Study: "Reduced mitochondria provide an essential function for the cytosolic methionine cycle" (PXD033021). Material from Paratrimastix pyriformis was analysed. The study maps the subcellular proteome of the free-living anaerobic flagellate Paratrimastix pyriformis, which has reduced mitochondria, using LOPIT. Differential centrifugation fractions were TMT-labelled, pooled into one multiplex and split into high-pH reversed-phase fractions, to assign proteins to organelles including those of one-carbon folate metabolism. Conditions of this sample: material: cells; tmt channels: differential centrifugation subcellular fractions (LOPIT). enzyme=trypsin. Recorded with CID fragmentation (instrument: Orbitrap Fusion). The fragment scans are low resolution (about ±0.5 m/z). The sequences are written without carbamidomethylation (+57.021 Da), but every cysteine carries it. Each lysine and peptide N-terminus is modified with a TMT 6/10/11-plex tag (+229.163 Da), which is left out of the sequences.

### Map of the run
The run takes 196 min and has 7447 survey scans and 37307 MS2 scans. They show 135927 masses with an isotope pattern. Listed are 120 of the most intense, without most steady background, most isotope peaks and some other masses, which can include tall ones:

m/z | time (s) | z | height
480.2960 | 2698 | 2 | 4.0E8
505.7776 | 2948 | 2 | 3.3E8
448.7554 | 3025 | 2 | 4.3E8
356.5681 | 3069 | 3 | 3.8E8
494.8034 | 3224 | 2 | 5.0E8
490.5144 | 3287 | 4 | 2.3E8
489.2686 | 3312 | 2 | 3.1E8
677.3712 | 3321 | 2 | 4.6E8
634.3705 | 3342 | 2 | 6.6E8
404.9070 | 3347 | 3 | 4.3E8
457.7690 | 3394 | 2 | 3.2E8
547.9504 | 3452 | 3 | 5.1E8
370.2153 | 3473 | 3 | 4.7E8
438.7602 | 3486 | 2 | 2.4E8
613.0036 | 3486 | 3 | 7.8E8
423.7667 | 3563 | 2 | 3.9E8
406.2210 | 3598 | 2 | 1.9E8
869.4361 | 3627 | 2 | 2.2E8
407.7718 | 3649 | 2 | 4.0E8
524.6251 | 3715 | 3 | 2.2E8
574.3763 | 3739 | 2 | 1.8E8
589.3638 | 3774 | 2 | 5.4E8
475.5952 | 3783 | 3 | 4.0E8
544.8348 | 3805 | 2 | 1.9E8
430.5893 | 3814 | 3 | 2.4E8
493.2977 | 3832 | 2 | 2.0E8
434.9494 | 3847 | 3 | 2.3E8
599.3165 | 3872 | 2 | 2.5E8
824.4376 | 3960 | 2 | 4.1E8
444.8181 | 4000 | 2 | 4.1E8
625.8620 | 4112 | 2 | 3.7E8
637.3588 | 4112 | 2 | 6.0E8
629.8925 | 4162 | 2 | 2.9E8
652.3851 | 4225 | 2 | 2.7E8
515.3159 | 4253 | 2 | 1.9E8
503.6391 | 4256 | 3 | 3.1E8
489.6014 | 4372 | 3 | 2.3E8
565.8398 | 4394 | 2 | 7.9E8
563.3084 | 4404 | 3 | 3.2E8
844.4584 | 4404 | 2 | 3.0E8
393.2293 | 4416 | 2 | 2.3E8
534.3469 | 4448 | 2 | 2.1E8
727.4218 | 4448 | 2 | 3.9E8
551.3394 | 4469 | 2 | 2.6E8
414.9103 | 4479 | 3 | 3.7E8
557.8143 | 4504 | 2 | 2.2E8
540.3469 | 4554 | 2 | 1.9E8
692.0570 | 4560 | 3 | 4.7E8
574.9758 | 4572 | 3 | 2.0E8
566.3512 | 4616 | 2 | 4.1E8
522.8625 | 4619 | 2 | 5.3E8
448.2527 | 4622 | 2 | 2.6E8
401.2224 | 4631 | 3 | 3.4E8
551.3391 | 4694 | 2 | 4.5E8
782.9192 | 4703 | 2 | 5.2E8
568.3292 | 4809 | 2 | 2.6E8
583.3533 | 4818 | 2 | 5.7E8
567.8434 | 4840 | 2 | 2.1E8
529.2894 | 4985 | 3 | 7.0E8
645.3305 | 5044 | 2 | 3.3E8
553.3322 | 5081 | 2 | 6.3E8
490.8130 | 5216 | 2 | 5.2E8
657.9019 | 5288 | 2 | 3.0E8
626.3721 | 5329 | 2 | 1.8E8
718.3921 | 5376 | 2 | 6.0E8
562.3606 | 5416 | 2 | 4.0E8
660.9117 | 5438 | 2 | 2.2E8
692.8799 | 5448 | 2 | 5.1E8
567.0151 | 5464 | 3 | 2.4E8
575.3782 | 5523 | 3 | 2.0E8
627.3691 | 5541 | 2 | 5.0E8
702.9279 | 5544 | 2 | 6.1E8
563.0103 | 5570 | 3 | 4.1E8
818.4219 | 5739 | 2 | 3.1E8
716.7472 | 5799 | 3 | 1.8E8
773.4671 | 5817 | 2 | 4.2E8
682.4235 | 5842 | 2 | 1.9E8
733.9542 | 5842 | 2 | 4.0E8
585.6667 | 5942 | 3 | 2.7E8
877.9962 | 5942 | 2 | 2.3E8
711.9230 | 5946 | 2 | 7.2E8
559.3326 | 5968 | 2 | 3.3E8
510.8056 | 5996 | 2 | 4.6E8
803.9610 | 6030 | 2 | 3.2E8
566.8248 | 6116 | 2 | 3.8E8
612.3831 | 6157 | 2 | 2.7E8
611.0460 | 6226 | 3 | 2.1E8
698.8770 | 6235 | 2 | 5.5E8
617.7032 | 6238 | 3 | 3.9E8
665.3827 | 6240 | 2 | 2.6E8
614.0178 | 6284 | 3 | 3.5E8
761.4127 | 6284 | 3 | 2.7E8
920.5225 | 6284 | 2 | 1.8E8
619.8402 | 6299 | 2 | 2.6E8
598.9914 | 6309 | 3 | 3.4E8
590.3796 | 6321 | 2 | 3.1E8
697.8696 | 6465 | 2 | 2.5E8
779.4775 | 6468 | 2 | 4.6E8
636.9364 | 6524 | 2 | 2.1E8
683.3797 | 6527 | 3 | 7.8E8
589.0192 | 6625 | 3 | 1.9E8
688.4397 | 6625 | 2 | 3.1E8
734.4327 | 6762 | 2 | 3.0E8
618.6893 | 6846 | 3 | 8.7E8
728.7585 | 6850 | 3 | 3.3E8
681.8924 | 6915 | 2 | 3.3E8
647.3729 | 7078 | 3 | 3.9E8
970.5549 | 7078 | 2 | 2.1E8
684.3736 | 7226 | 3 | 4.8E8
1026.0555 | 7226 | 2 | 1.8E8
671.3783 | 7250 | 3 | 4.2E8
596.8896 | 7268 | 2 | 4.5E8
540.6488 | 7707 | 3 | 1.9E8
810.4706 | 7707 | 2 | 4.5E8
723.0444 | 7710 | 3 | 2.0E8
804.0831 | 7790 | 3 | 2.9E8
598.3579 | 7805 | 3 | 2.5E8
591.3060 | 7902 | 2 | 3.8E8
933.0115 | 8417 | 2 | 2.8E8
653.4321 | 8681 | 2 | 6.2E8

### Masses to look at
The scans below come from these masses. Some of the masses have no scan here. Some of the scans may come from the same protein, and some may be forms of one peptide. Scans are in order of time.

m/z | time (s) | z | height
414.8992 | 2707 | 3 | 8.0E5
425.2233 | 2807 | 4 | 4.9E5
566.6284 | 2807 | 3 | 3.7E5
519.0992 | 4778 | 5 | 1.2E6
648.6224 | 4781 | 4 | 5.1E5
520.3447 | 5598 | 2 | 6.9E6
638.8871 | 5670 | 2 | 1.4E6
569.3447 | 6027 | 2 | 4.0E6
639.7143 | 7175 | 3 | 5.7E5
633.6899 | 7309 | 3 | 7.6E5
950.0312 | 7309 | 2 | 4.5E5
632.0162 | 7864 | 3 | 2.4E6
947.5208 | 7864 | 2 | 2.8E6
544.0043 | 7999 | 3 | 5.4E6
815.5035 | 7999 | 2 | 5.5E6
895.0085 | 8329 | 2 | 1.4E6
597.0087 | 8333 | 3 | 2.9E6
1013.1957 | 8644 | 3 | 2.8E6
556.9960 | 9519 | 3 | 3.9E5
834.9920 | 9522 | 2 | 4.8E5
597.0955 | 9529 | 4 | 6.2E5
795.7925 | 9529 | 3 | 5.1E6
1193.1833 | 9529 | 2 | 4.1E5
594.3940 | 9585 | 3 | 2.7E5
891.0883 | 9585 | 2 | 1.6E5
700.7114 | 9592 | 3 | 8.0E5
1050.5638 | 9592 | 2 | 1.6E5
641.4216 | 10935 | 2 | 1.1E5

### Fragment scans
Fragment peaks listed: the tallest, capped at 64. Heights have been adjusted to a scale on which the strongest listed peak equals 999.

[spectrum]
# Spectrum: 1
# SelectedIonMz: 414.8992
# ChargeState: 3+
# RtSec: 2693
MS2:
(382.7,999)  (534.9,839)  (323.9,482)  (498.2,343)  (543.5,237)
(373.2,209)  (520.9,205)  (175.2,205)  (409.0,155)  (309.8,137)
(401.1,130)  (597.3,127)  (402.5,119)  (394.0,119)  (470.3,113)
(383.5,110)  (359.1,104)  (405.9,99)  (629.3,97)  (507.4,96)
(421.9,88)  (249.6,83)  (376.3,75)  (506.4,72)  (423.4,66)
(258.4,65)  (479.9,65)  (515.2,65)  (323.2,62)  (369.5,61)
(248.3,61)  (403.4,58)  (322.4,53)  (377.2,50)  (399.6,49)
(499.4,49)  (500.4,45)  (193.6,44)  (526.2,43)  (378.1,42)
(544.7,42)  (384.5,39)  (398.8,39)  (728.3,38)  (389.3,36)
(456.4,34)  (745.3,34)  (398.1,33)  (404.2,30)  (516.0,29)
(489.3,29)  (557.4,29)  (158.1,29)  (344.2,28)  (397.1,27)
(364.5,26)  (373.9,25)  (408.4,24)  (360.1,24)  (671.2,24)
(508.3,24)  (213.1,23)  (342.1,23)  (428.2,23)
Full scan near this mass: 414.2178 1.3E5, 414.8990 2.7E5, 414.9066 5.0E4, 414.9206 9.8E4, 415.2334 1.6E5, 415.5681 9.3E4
First choice: RMEVPPER
Conf.: firm
Source protein: Phosphoenolpyruvate synthase (PAPYR_4455, A0ABQ8UQ76)
Annotation: 534.9 -> b7 2+, 323.9 -> b3 2+, 498.2 -> y4, 373.2 -> b4 2+, 175.2 -> y1, 409.0 -> parent-H2O 3+, 401.1 -> y3, 597.3 -> y5, 470.3 -> b6 2+, 629.3 -> b3-NH3, 421.9 -> b5 2+, 249.6 -> y4 2+, 499.4 -> y4 iso1, 745.3 -> b4, 489.3 -> a2

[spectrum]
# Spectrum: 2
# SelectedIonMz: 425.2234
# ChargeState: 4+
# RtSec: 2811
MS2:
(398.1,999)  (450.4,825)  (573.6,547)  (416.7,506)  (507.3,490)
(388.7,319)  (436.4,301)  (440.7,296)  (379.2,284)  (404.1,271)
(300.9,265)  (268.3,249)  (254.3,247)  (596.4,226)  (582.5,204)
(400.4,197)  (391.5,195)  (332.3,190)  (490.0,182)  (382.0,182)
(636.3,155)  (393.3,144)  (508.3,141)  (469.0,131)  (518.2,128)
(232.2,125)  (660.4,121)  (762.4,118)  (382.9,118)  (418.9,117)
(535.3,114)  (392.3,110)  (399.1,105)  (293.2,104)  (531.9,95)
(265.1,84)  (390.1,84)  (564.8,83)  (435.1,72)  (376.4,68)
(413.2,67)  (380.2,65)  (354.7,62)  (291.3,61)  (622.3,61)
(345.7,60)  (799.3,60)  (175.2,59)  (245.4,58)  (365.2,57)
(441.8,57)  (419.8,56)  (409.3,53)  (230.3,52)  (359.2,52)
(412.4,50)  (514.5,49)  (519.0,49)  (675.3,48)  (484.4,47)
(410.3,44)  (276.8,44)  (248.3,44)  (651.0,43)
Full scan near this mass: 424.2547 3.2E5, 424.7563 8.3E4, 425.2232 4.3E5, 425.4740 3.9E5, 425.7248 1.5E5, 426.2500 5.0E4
First choice: APHQVHYEQFGR
Conf.: firm
Source protein: Phosphoenolpyruvate synthase (PAPYR_4455, A0ABQ8UQ76)
Annotation: 398.1 -> b8 3+ or b2, 450.4 -> b6 2+, 507.3 -> y4, 388.7 -> y9 3+, 379.2 -> y3, 268.3 -> b3 2+, 254.3 -> y4 2+, 596.4 -> b8 2+, 582.5 -> y9 2+, 400.4 -> y6 2+, 332.3 -> b4 2+, 382.0 -> b5 2+, 636.3 -> y5, 508.3 -> y4 iso1, 469.0 -> y7 2+, 518.2 -> y8 2+, 232.2 -> y2, 660.4 -> b9 2+, 762.4 -> b5, 535.3 -> b3, 531.9 -> b7 2+, 799.3 -> y6, 175.2 -> y1, 651.0 -> y10 2+

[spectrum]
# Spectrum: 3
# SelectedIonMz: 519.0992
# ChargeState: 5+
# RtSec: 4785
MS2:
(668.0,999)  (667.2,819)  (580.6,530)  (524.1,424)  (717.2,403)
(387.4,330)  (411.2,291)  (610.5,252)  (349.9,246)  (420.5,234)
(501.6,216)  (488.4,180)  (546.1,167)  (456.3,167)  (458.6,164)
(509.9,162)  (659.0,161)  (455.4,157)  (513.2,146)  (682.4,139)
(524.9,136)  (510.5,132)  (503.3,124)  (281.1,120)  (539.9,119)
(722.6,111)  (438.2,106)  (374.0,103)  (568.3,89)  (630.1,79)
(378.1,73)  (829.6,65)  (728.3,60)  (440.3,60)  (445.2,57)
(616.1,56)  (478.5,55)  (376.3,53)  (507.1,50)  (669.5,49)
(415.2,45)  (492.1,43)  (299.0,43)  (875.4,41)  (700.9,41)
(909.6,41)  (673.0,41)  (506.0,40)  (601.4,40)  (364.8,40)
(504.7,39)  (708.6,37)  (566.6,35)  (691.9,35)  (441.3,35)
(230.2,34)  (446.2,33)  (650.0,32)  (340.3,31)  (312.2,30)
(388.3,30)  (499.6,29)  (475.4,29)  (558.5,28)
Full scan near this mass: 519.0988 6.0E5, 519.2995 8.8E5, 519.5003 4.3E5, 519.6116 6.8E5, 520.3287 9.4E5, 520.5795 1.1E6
First choice: IRPTVLHLVNEDNDRDVK
Conf.: good
Source protein: Serine/threonine-protein phosphatase 2A 65 kDa regulatory subunit A beta (PAPYR_3835, A0ABQ8ULQ0)
Annotation: 667.2 -> y9 2+, 580.6 -> b8 2+, 524.1 -> b7 2+, 717.2 -> y10 2+, 420.5 -> b9 3+, 501.6 -> b11 3+, 488.4 -> y6 2+, 546.1 -> y7 2+, 458.6 -> b10 3+, 455.4 -> b6 2+, 539.9 -> b12 3+, 374.0 -> y4 2+, 568.3 -> a3, 630.1 -> b9 2+, 376.3 -> y1, 909.6 -> b6, 475.4 -> y2

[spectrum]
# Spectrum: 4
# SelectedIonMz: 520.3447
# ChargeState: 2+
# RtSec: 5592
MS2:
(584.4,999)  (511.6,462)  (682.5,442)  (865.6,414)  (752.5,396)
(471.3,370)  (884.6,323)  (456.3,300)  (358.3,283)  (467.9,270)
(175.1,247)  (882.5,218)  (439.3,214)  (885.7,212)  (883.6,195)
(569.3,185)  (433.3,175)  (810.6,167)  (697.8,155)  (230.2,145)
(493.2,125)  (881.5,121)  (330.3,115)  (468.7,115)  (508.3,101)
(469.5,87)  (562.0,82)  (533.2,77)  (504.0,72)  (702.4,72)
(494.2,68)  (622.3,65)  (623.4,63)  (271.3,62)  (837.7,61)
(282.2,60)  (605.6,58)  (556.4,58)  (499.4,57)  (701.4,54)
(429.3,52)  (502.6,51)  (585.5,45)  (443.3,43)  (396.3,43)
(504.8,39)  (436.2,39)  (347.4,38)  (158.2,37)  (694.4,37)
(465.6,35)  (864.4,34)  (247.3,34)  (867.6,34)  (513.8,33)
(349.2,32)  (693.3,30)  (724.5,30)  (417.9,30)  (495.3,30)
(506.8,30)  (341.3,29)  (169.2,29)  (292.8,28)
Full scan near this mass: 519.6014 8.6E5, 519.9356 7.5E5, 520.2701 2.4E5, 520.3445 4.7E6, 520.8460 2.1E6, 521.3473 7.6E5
First choice: QLIPALR
Conf.: fair
Source protein: Serine/threonine-protein phosphatase 2A 65 kDa regulatory subunit A beta (PAPYR_3835, A0ABQ8ULQ0), if the peptide is right
Annotation: 584.4 -> b3, 511.6 -> parent-H2O 2+, 682.5 -> y6, 865.6 -> b6, 752.5 -> b5, 471.3 -> b2, 456.3 -> y4, 358.3 -> b1, 175.1 -> y1, 439.3 -> y4-NH3, 569.3 -> y5, 330.3 -> a1, 271.3 -> y2-NH3, 556.4 -> a3, 585.5 -> b3 iso1, 443.3 -> a2, 724.5 -> a5

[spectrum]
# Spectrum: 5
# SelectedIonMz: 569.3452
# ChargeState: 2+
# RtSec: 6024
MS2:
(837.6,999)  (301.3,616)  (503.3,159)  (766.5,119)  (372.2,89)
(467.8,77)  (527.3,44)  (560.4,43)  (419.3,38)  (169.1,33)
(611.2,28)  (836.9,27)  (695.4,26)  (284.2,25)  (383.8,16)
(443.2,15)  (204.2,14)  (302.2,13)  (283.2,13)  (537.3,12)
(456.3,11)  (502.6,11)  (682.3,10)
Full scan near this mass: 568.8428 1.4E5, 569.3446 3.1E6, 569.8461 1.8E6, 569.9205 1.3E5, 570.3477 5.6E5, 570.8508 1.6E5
First choice: ILAPAAAPAN
Conf.: firm
Source protein: a variant or close relative of Phosphoenolpyruvate synthase (PAPYR_4455, A0ABQ8UQ76)
Annotation: 837.6 -> b7, 301.3 -> y3, 766.5 -> b6, 372.2 -> y4, 527.3 -> b3, 560.4 -> parent-H2O 2+, 611.2 -> y7, 695.4 -> b5, 284.2 -> y3-NH3, 456.3 -> b2

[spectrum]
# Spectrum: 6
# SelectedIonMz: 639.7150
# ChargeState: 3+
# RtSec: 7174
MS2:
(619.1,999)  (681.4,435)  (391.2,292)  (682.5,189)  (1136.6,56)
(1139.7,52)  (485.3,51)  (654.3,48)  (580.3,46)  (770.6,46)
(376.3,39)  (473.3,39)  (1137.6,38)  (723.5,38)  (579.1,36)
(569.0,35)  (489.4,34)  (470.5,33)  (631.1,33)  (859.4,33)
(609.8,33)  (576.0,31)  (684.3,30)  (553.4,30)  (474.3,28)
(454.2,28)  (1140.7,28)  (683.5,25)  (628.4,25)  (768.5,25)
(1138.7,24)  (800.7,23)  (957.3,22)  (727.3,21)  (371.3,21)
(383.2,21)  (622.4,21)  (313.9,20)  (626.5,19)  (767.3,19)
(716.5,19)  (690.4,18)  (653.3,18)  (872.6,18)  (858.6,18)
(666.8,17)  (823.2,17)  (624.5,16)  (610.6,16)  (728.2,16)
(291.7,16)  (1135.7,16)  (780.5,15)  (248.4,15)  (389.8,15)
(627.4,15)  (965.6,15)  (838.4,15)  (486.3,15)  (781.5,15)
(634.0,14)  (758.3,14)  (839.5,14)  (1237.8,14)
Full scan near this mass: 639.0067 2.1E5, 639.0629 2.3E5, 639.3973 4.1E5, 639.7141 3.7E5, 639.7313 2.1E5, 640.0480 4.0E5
First choice: AALPVPPGFALTVAAHR
Conf.: firm
Source protein: Phosphoenolpyruvate synthase (PAPYR_4455, A0ABQ8UQ76)
Annotation: 619.1 -> y12 2+, 681.4 -> b5, 682.5 -> b5 iso1, 1139.7 -> y11, 485.3 -> b3, 654.3 -> y6, 723.5 -> b13-H2O 2+, 609.8 -> y12-H2O 2+, 576.0 -> b10 2+, 553.4 -> y5, 454.2 -> y4, 1140.7 -> y11 iso1, 383.2 -> y3, 838.4 -> y8, 486.3 -> b3 iso1

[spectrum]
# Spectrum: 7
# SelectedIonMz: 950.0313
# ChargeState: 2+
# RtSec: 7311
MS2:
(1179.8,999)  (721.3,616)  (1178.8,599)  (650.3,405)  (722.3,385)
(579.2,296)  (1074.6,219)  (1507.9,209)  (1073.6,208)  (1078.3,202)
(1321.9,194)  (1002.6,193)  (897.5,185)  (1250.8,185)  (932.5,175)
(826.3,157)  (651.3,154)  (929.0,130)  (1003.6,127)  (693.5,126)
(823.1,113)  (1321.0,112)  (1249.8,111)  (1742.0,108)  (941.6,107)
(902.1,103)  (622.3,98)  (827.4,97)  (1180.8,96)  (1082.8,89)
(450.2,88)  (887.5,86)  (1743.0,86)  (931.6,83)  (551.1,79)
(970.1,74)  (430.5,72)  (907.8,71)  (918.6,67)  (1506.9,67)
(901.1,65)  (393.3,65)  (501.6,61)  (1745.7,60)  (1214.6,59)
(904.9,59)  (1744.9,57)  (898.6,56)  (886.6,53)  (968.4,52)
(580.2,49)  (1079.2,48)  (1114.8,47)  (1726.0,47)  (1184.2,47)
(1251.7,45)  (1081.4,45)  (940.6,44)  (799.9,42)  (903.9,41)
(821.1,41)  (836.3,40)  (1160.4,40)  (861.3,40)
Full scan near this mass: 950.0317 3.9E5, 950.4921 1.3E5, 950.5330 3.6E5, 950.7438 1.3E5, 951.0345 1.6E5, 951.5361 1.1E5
First choice: YGEAAPLAAPVAEALAR
Conf.: firm
Source protein: Phosphoenolpyruvate synthase (PAPYR_4455, A0ABQ8UQ76)
Annotation: 721.3 -> b5, 1178.8 -> y12, 650.3 -> b4, 579.2 -> b3, 1073.6 -> b9, 1002.6 -> b8, 897.5 -> y9, 826.3 -> y8, 651.3 -> b4 iso1, 1003.6 -> b8 iso1, 693.5 -> a5, 1321.0 -> y14, 1249.8 -> y13, 622.3 -> a4, 827.4 -> y8 iso1, 450.2 -> b2, 931.6 -> b7, 551.1 -> a3, 430.5 -> y4, 1506.9 -> y16, 393.3 -> b1, 898.6 -> y9 iso1, 968.4 -> y10, 580.2 -> b3 iso1

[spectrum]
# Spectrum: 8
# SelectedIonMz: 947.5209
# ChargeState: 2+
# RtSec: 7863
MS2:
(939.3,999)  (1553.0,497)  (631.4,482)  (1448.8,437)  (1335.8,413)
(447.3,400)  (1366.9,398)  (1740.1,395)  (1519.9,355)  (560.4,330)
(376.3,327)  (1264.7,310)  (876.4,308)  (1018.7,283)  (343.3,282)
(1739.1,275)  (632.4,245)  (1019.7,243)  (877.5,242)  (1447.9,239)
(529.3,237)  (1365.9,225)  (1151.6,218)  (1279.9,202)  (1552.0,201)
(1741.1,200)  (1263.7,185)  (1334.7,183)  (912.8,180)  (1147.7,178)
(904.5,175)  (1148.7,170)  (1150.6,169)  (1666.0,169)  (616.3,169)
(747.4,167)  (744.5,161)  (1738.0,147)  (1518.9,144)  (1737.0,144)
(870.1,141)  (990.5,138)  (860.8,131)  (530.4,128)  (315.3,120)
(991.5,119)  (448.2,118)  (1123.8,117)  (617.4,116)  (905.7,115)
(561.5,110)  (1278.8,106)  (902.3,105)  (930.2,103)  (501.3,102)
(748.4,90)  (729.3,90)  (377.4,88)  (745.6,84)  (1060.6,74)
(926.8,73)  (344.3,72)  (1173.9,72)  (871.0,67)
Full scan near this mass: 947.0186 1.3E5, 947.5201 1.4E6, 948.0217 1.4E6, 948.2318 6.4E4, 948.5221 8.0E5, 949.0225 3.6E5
First choice: LWSMENCIALAK
Conf.: firm
Source protein: Serine/threonine-protein phosphatase 2A 65 kDa regulatory subunit A beta (PAPYR_3835, A0ABQ8ULQ0)
Annotation: 631.4 -> y4, 447.3 -> y2, 560.4 -> y3, 376.3 -> y1, 876.4 -> b5, 1018.7 -> y7, 343.3 -> b1, 632.4 -> y4 iso1, 1447.9 -> b10, 529.3 -> b2, 1365.9 -> y10, 1552.0 -> y11, 1263.7 -> b8, 1334.7 -> b9, 1147.7 -> y8, 904.5 -> y6, 1150.6 -> b7, 616.3 -> b3, 747.4 -> b4, 744.5 -> y5, 1518.9 -> b11, 990.5 -> b6, 315.3 -> a1, 448.2 -> y2 iso1, 905.7 -> y6 iso1, 561.5 -> y3 iso1, 1278.8 -> y9, 501.3 -> a2, 748.4 -> b4 iso1, 729.3 -> b4-H2O, 377.4 -> y1 iso1, 745.6 -> y5 iso1

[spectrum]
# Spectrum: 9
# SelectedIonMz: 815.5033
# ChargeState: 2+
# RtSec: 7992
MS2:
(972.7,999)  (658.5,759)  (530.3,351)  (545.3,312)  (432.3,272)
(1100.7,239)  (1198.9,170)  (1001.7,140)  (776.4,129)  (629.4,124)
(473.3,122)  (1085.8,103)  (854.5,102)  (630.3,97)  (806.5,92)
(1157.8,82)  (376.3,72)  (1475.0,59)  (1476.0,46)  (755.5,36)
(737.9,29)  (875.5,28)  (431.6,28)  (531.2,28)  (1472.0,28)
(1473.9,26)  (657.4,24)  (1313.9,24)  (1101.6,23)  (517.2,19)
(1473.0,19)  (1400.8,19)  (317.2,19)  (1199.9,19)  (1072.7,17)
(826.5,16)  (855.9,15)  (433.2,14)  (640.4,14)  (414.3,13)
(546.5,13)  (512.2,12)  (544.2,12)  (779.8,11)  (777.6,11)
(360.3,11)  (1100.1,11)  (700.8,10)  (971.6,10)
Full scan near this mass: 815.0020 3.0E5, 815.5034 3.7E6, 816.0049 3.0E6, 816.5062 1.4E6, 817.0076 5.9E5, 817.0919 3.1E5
First choice: SDLLPVFVGPK
Conf.: firm
Source protein: Serine/threonine-protein phosphatase 2A 65 kDa regulatory subunit A beta (PAPYR_3835, A0ABQ8ULQ0)
Annotation: 972.7 -> y7, 658.5 -> b4, 530.3 -> y3, 545.3 -> b3, 432.3 -> b2, 1100.7 -> b8, 1198.9 -> y9, 1001.7 -> b7, 776.4 -> y5, 629.4 -> y4, 473.3 -> y2, 1085.8 -> y8, 854.5 -> b6, 806.5 -> parent-H2O 2+, 1157.8 -> b9, 376.3 -> y1, 755.5 -> b5, 875.5 -> y6, 531.2 -> y3 iso1, 657.4 -> y10 2+, 1313.9 -> y10, 1101.6 -> b8 iso1, 317.2 -> b1, 1199.9 -> y9 iso1, 433.2 -> b2 iso1, 640.4 -> b4-H2O, 546.5 -> b3 iso1, 777.6 -> y5 iso1

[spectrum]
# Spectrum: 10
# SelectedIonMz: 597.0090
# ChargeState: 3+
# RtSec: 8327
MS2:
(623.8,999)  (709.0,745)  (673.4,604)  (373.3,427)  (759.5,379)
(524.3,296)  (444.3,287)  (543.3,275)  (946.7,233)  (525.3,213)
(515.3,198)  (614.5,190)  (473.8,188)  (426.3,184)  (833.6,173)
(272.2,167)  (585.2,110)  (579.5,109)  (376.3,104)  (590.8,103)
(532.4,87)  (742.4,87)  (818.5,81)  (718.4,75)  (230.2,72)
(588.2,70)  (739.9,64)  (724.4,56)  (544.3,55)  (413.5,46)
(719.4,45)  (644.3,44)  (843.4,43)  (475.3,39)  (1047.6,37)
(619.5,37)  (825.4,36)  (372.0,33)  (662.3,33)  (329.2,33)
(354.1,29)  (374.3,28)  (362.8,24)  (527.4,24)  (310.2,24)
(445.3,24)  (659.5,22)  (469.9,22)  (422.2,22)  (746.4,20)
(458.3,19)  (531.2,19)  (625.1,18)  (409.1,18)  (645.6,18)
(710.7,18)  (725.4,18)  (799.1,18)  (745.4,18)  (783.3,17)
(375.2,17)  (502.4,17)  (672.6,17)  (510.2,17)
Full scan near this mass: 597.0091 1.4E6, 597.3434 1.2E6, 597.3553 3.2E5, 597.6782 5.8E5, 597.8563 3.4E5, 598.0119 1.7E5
First choice: FELVDITQAVATPR
Conf.: firm
Source protein: Phosphoenolpyruvate synthase (PAPYR_4455, A0ABQ8UQ76)
Annotation: 623.8 -> b9 2+, 709.0 -> b11 2+, 673.4 -> b10 2+, 373.3 -> y3, 759.5 -> b12 2+, 524.3 -> b7 2+, 444.3 -> y4, 543.3 -> y5, 946.7 -> b6, 515.3 -> b7-H2O 2+, 614.5 -> y6, 473.8 -> b6 2+, 426.3 -> y4-H2O, 833.6 -> b5, 272.2 -> y2, 579.5 -> b8-H2O 2+, 742.4 -> y7, 718.4 -> b4, 544.3 -> y5 iso1, 719.4 -> b4 iso1, 843.4 -> y8, 1047.6 -> b7, 619.5 -> b3, 372.0 -> y7 2+, 374.3 -> y3 iso1, 527.4 -> y10-H2O 2+, 445.3 -> y4 iso1, 469.9 -> y9-H2O 2+, 422.2 -> y8 2+

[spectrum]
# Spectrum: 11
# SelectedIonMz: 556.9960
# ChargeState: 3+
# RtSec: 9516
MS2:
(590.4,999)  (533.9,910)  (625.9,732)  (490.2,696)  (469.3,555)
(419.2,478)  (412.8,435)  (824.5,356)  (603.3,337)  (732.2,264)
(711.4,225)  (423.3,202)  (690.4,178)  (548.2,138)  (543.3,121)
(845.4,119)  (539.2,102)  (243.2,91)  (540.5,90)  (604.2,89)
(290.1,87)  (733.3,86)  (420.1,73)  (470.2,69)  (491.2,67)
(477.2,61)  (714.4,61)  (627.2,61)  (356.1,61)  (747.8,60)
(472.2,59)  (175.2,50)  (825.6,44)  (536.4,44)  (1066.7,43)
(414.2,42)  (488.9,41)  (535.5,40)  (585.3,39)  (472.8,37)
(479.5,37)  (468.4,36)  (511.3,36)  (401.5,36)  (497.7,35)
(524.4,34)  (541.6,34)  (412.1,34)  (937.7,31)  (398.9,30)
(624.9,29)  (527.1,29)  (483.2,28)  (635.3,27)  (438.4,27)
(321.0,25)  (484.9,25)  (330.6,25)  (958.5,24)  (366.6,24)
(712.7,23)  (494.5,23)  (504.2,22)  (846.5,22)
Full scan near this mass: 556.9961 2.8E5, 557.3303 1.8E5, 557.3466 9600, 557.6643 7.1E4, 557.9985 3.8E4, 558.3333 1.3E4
First choice: SLLPAIIELAEDR
Conf.: firm
Source protein: Serine/threonine-protein phosphatase 2A 65 kDa regulatory subunit A beta (PAPYR_3835, A0ABQ8ULQ0)
Annotation: 590.4 -> b9 2+, 533.9 -> b8 2+, 625.9 -> b10 2+, 490.2 -> y4, 469.3 -> b7 2+, 419.2 -> y3, 412.8 -> b6 2+, 824.5 -> b6, 603.3 -> y5, 732.2 -> y6, 711.4 -> b5, 423.3 -> y7 2+, 690.4 -> b11 2+, 543.3 -> b3, 845.4 -> y7, 604.2 -> y5 iso1, 290.1 -> y2, 733.3 -> y6 iso1, 420.1 -> y3 iso1, 491.2 -> y4 iso1, 472.2 -> y4-H2O, 175.2 -> y1, 825.6 -> b6 iso1, 1066.7 -> b8, 585.3 -> y5-H2O, 937.7 -> b7, 958.5 -> y8, 366.6 -> y6 2+, 846.5 -> y7 iso1

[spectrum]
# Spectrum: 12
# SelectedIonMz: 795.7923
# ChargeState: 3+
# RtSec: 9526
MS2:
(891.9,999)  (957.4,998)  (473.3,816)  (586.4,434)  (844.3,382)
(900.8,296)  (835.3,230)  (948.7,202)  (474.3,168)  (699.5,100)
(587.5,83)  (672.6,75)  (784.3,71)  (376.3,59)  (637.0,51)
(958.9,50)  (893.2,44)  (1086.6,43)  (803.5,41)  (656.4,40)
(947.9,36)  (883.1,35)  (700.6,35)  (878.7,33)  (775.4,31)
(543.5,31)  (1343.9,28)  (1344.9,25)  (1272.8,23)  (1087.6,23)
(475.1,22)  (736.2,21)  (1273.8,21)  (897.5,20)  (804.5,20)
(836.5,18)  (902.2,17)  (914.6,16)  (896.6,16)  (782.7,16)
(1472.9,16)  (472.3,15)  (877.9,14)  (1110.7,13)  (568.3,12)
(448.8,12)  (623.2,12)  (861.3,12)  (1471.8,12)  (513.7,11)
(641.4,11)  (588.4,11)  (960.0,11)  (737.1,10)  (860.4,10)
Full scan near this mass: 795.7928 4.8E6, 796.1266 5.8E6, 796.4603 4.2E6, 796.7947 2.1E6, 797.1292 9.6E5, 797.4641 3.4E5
First choice: LAEIFGPEWAQNTIIPK
Conf.: firm
Source protein: Serine/threonine-protein phosphatase 2A 65 kDa regulatory subunit A beta (PAPYR_3835, A0ABQ8ULQ0)
Annotation: 891.9 -> b14-H2O 2+, 957.4 -> b15 2+ or b7, 473.3 -> y2, 586.4 -> y3, 844.3 -> b13 2+, 900.8 -> b14 2+, 835.3 -> b13-H2O 2+, 474.3 -> y2 iso1, 699.5 -> y4, 587.5 -> y3 iso1, 672.6 -> b10 2+, 784.3 -> b12-H2O 2+, 376.3 -> y1, 637.0 -> b9 2+, 1086.6 -> b8, 803.5 -> b5, 656.4 -> b4, 700.6 -> y4 iso1, 775.4 -> a5, 1343.9 -> b10, 1344.9 -> b10 iso1, 1272.8 -> b9, 1087.6 -> b8 iso1, 1273.8 -> b9 iso1, 897.5 -> y6-NH3, 804.5 -> b5 iso1, 1471.8 -> b11

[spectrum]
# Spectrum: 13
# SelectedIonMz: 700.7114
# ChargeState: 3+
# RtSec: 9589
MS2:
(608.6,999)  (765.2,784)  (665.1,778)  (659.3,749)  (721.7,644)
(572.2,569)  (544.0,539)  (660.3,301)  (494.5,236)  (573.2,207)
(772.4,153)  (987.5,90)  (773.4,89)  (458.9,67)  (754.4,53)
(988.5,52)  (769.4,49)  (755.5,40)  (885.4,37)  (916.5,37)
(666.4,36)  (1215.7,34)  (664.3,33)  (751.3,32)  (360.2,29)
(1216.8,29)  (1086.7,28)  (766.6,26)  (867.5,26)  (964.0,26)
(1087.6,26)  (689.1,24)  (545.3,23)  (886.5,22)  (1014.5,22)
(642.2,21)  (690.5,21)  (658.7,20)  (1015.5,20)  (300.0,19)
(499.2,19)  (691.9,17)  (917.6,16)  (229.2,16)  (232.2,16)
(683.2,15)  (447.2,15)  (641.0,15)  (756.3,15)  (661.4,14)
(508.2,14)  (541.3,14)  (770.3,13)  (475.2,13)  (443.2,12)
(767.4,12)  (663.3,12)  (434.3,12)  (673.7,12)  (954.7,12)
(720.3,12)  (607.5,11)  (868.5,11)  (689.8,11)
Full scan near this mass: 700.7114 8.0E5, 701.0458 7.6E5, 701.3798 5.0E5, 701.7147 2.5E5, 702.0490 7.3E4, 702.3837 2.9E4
First choice: PVDVEFAVELLSPDQGR
Conf.: firm
Source protein: Phosphoenolpyruvate synthase (PAPYR_4455, A0ABQ8UQ76)
Annotation: 608.6 -> b9 2+, 765.2 -> b12 2+, 665.1 -> b10 2+, 659.3 -> y6, 721.7 -> b11 2+, 572.2 -> y5, 544.0 -> b8 2+, 660.3 -> y6 iso1, 494.5 -> b7 2+, 573.2 -> y5 iso1, 772.4 -> y7, 987.5 -> b7, 773.4 -> y7 iso1, 754.4 -> y7-H2O, 988.5 -> b7 iso1, 769.4 -> b5, 885.4 -> y8, 916.5 -> b6, 666.4 -> y12 2+, 1215.7 -> b9, 751.3 -> b5-H2O, 360.2 -> y3, 1216.8 -> b9 iso1, 867.5 -> y8-H2O, 886.5 -> y8 iso1, 1014.5 -> y9, 917.6 -> b6 iso1, 770.3 -> b5 iso1, 868.5 -> y8-H2O iso1

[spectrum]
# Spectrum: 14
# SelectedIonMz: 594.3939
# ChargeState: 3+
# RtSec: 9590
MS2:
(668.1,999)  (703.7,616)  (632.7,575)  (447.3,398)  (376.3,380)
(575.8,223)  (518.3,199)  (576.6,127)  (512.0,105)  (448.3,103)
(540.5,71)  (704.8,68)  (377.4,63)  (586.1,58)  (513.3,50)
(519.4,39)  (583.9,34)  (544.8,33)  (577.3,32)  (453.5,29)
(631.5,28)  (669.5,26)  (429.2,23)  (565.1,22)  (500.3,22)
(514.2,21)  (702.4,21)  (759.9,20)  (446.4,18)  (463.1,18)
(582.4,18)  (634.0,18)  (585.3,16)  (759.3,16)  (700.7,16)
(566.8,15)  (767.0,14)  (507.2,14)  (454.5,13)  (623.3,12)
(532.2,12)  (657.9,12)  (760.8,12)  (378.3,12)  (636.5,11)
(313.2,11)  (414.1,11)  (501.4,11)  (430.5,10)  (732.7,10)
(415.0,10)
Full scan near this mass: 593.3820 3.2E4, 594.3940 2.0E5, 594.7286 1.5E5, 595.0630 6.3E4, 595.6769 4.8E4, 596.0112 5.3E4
First choice: LAVPLSLVGALAAK
Conf.: firm
Source protein: Phosphoenolpyruvate synthase (PAPYR_4455, A0ABQ8UQ76)
Annotation: 668.1 -> b12 2+, 703.7 -> b13 2+, 632.7 -> b11 2+, 447.3 -> y2, 376.3 -> y1, 575.8 -> b10 2+, 518.3 -> y3, 512.0 -> b8 2+, 448.3 -> y2 iso1, 540.5 -> b9 2+, 377.4 -> y1 iso1, 513.3 -> b3, 519.4 -> y3 iso1, 631.5 -> y4, 500.3 -> y3-H2O, 514.2 -> b3 iso1, 702.4 -> y5

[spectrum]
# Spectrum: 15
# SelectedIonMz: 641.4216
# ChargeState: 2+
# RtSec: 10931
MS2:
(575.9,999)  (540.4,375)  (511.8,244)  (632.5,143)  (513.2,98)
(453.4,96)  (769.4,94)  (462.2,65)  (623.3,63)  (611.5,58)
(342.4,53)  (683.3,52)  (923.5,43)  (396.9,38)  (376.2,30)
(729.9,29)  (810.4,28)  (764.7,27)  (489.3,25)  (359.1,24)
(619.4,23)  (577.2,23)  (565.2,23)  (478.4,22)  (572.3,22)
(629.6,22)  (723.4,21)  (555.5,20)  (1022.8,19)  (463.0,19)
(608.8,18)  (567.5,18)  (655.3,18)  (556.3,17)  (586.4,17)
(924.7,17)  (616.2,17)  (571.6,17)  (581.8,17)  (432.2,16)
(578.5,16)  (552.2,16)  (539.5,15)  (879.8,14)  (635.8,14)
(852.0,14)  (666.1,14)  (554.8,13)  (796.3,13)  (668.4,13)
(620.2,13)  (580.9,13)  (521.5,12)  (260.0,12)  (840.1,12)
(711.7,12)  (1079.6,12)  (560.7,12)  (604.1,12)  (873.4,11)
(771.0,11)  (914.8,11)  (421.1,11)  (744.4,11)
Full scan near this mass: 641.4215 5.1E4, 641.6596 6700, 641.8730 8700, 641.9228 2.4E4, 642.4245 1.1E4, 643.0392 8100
First choice: LAVPLSLVGAL
Conf.: good
Source protein: Phosphoenolpyruvate synthase (PAPYR_4455, A0ABQ8UQ76)
Annotation: 632.5 -> parent-H2O 2+, 513.2 -> b3, 769.4 -> y8, 923.5 -> b7, 810.4 -> b6, 359.1 -> y4, 723.4 -> b5, 924.7 -> b7 iso1

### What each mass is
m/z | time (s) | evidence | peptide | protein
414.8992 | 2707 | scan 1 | RMEVPPER | Phosphoenolpyruvate synthase (A0ABQ8UQ76)
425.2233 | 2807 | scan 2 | APHQVHYEQFGR | Phosphoenolpyruvate synthase (A0ABQ8UQ76)
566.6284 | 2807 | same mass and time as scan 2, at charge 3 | APHQVHYEQFGR | Phosphoenolpyruvate synthase (A0ABQ8UQ76)
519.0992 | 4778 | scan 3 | IRPTVLHLVNEDNDRDVK | Serine/threonine-protein phosphatase 2A 65 kDa regulatory subunit A beta (A0ABQ8ULQ0)
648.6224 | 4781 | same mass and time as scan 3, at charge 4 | IRPTVLHLVNEDNDRDVK | Serine/threonine-protein phosphatase 2A 65 kDa regulatory subunit A beta (A0ABQ8ULQ0)
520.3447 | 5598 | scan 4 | QLIPALR (uncertain) | Serine/threonine-protein phosphatase 2A 65 kDa regulatory subunit A beta (A0ABQ8ULQ0), if the peptide is right
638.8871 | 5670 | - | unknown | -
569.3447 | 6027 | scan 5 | ILAPAAAPAN | a variant or close relative of Phosphoenolpyruvate synthase (A0ABQ8UQ76)
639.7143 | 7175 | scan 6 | AALPVPPGFALTVAAHR | Phosphoenolpyruvate synthase (A0ABQ8UQ76)
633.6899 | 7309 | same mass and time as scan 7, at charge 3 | YGEAAPLAAPVAEALAR | Phosphoenolpyruvate synthase (A0ABQ8UQ76)
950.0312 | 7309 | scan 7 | YGEAAPLAAPVAEALAR | Phosphoenolpyruvate synthase (A0ABQ8UQ76)
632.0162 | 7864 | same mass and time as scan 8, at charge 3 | LWSMENCIALAK | Serine/threonine-protein phosphatase 2A 65 kDa regulatory subunit A beta (A0ABQ8ULQ0)
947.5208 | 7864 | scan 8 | LWSMENCIALAK | Serine/threonine-protein phosphatase 2A 65 kDa regulatory subunit A beta (A0ABQ8ULQ0)
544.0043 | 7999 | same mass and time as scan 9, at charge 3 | SDLLPVFVGPK | Serine/threonine-protein phosphatase 2A 65 kDa regulatory subunit A beta (A0ABQ8ULQ0)
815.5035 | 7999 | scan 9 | SDLLPVFVGPK | Serine/threonine-protein phosphatase 2A 65 kDa regulatory subunit A beta (A0ABQ8ULQ0)
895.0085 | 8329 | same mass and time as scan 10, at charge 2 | FELVDITQAVATPR | Phosphoenolpyruvate synthase (A0ABQ8UQ76)
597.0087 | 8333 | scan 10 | FELVDITQAVATPR | Phosphoenolpyruvate synthase (A0ABQ8UQ76)
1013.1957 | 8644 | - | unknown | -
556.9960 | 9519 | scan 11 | SLLPAIIELAEDR | Serine/threonine-protein phosphatase 2A 65 kDa regulatory subunit A beta (A0ABQ8ULQ0)
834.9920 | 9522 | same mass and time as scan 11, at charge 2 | SLLPAIIELAEDR | Serine/threonine-protein phosphatase 2A 65 kDa regulatory subunit A beta (A0ABQ8ULQ0)
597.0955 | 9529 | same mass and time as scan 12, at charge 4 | LAEIFGPEWAQNTIIPK | Serine/threonine-protein phosphatase 2A 65 kDa regulatory subunit A beta (A0ABQ8ULQ0)
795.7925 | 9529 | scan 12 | LAEIFGPEWAQNTIIPK | Serine/threonine-protein phosphatase 2A 65 kDa regulatory subunit A beta (A0ABQ8ULQ0)
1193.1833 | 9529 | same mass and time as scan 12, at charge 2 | LAEIFGPEWAQNTIIPK | Serine/threonine-protein phosphatase 2A 65 kDa regulatory subunit A beta (A0ABQ8ULQ0)
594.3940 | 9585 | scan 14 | LAVPLSLVGALAAK | Phosphoenolpyruvate synthase (A0ABQ8UQ76)
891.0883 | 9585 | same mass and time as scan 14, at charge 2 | LAVPLSLVGALAAK | Phosphoenolpyruvate synthase (A0ABQ8UQ76)
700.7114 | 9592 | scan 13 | PVDVEFAVELLSPDQGR | Phosphoenolpyruvate synthase (A0ABQ8UQ76)
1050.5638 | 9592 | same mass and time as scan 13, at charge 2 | PVDVEFAVELLSPDQGR | Phosphoenolpyruvate synthase (A0ABQ8UQ76)
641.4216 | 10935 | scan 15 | LAVPLSLVGAL | Phosphoenolpyruvate synthase (A0ABQ8UQ76)

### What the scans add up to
- Scans 1, 2, 5, 6, 7, 10, 13, 14 and 15: 9 peptides of Phosphoenolpyruvate synthase (PAPYR_4455, A0ABQ8UQ76) or of its close relatives.
- Scans 3, 8, 9, 11 and 12: 5 peptides of Serine/threonine-protein phosphatase 2A 65 kDa regulatory subunit A beta (PAPYR_3835, A0ABQ8ULQ0). These scans cover residues 210-220, 232-243, 409-421, 475-491 and 566-583 of its 594 residues. Scan 4 may belong here too.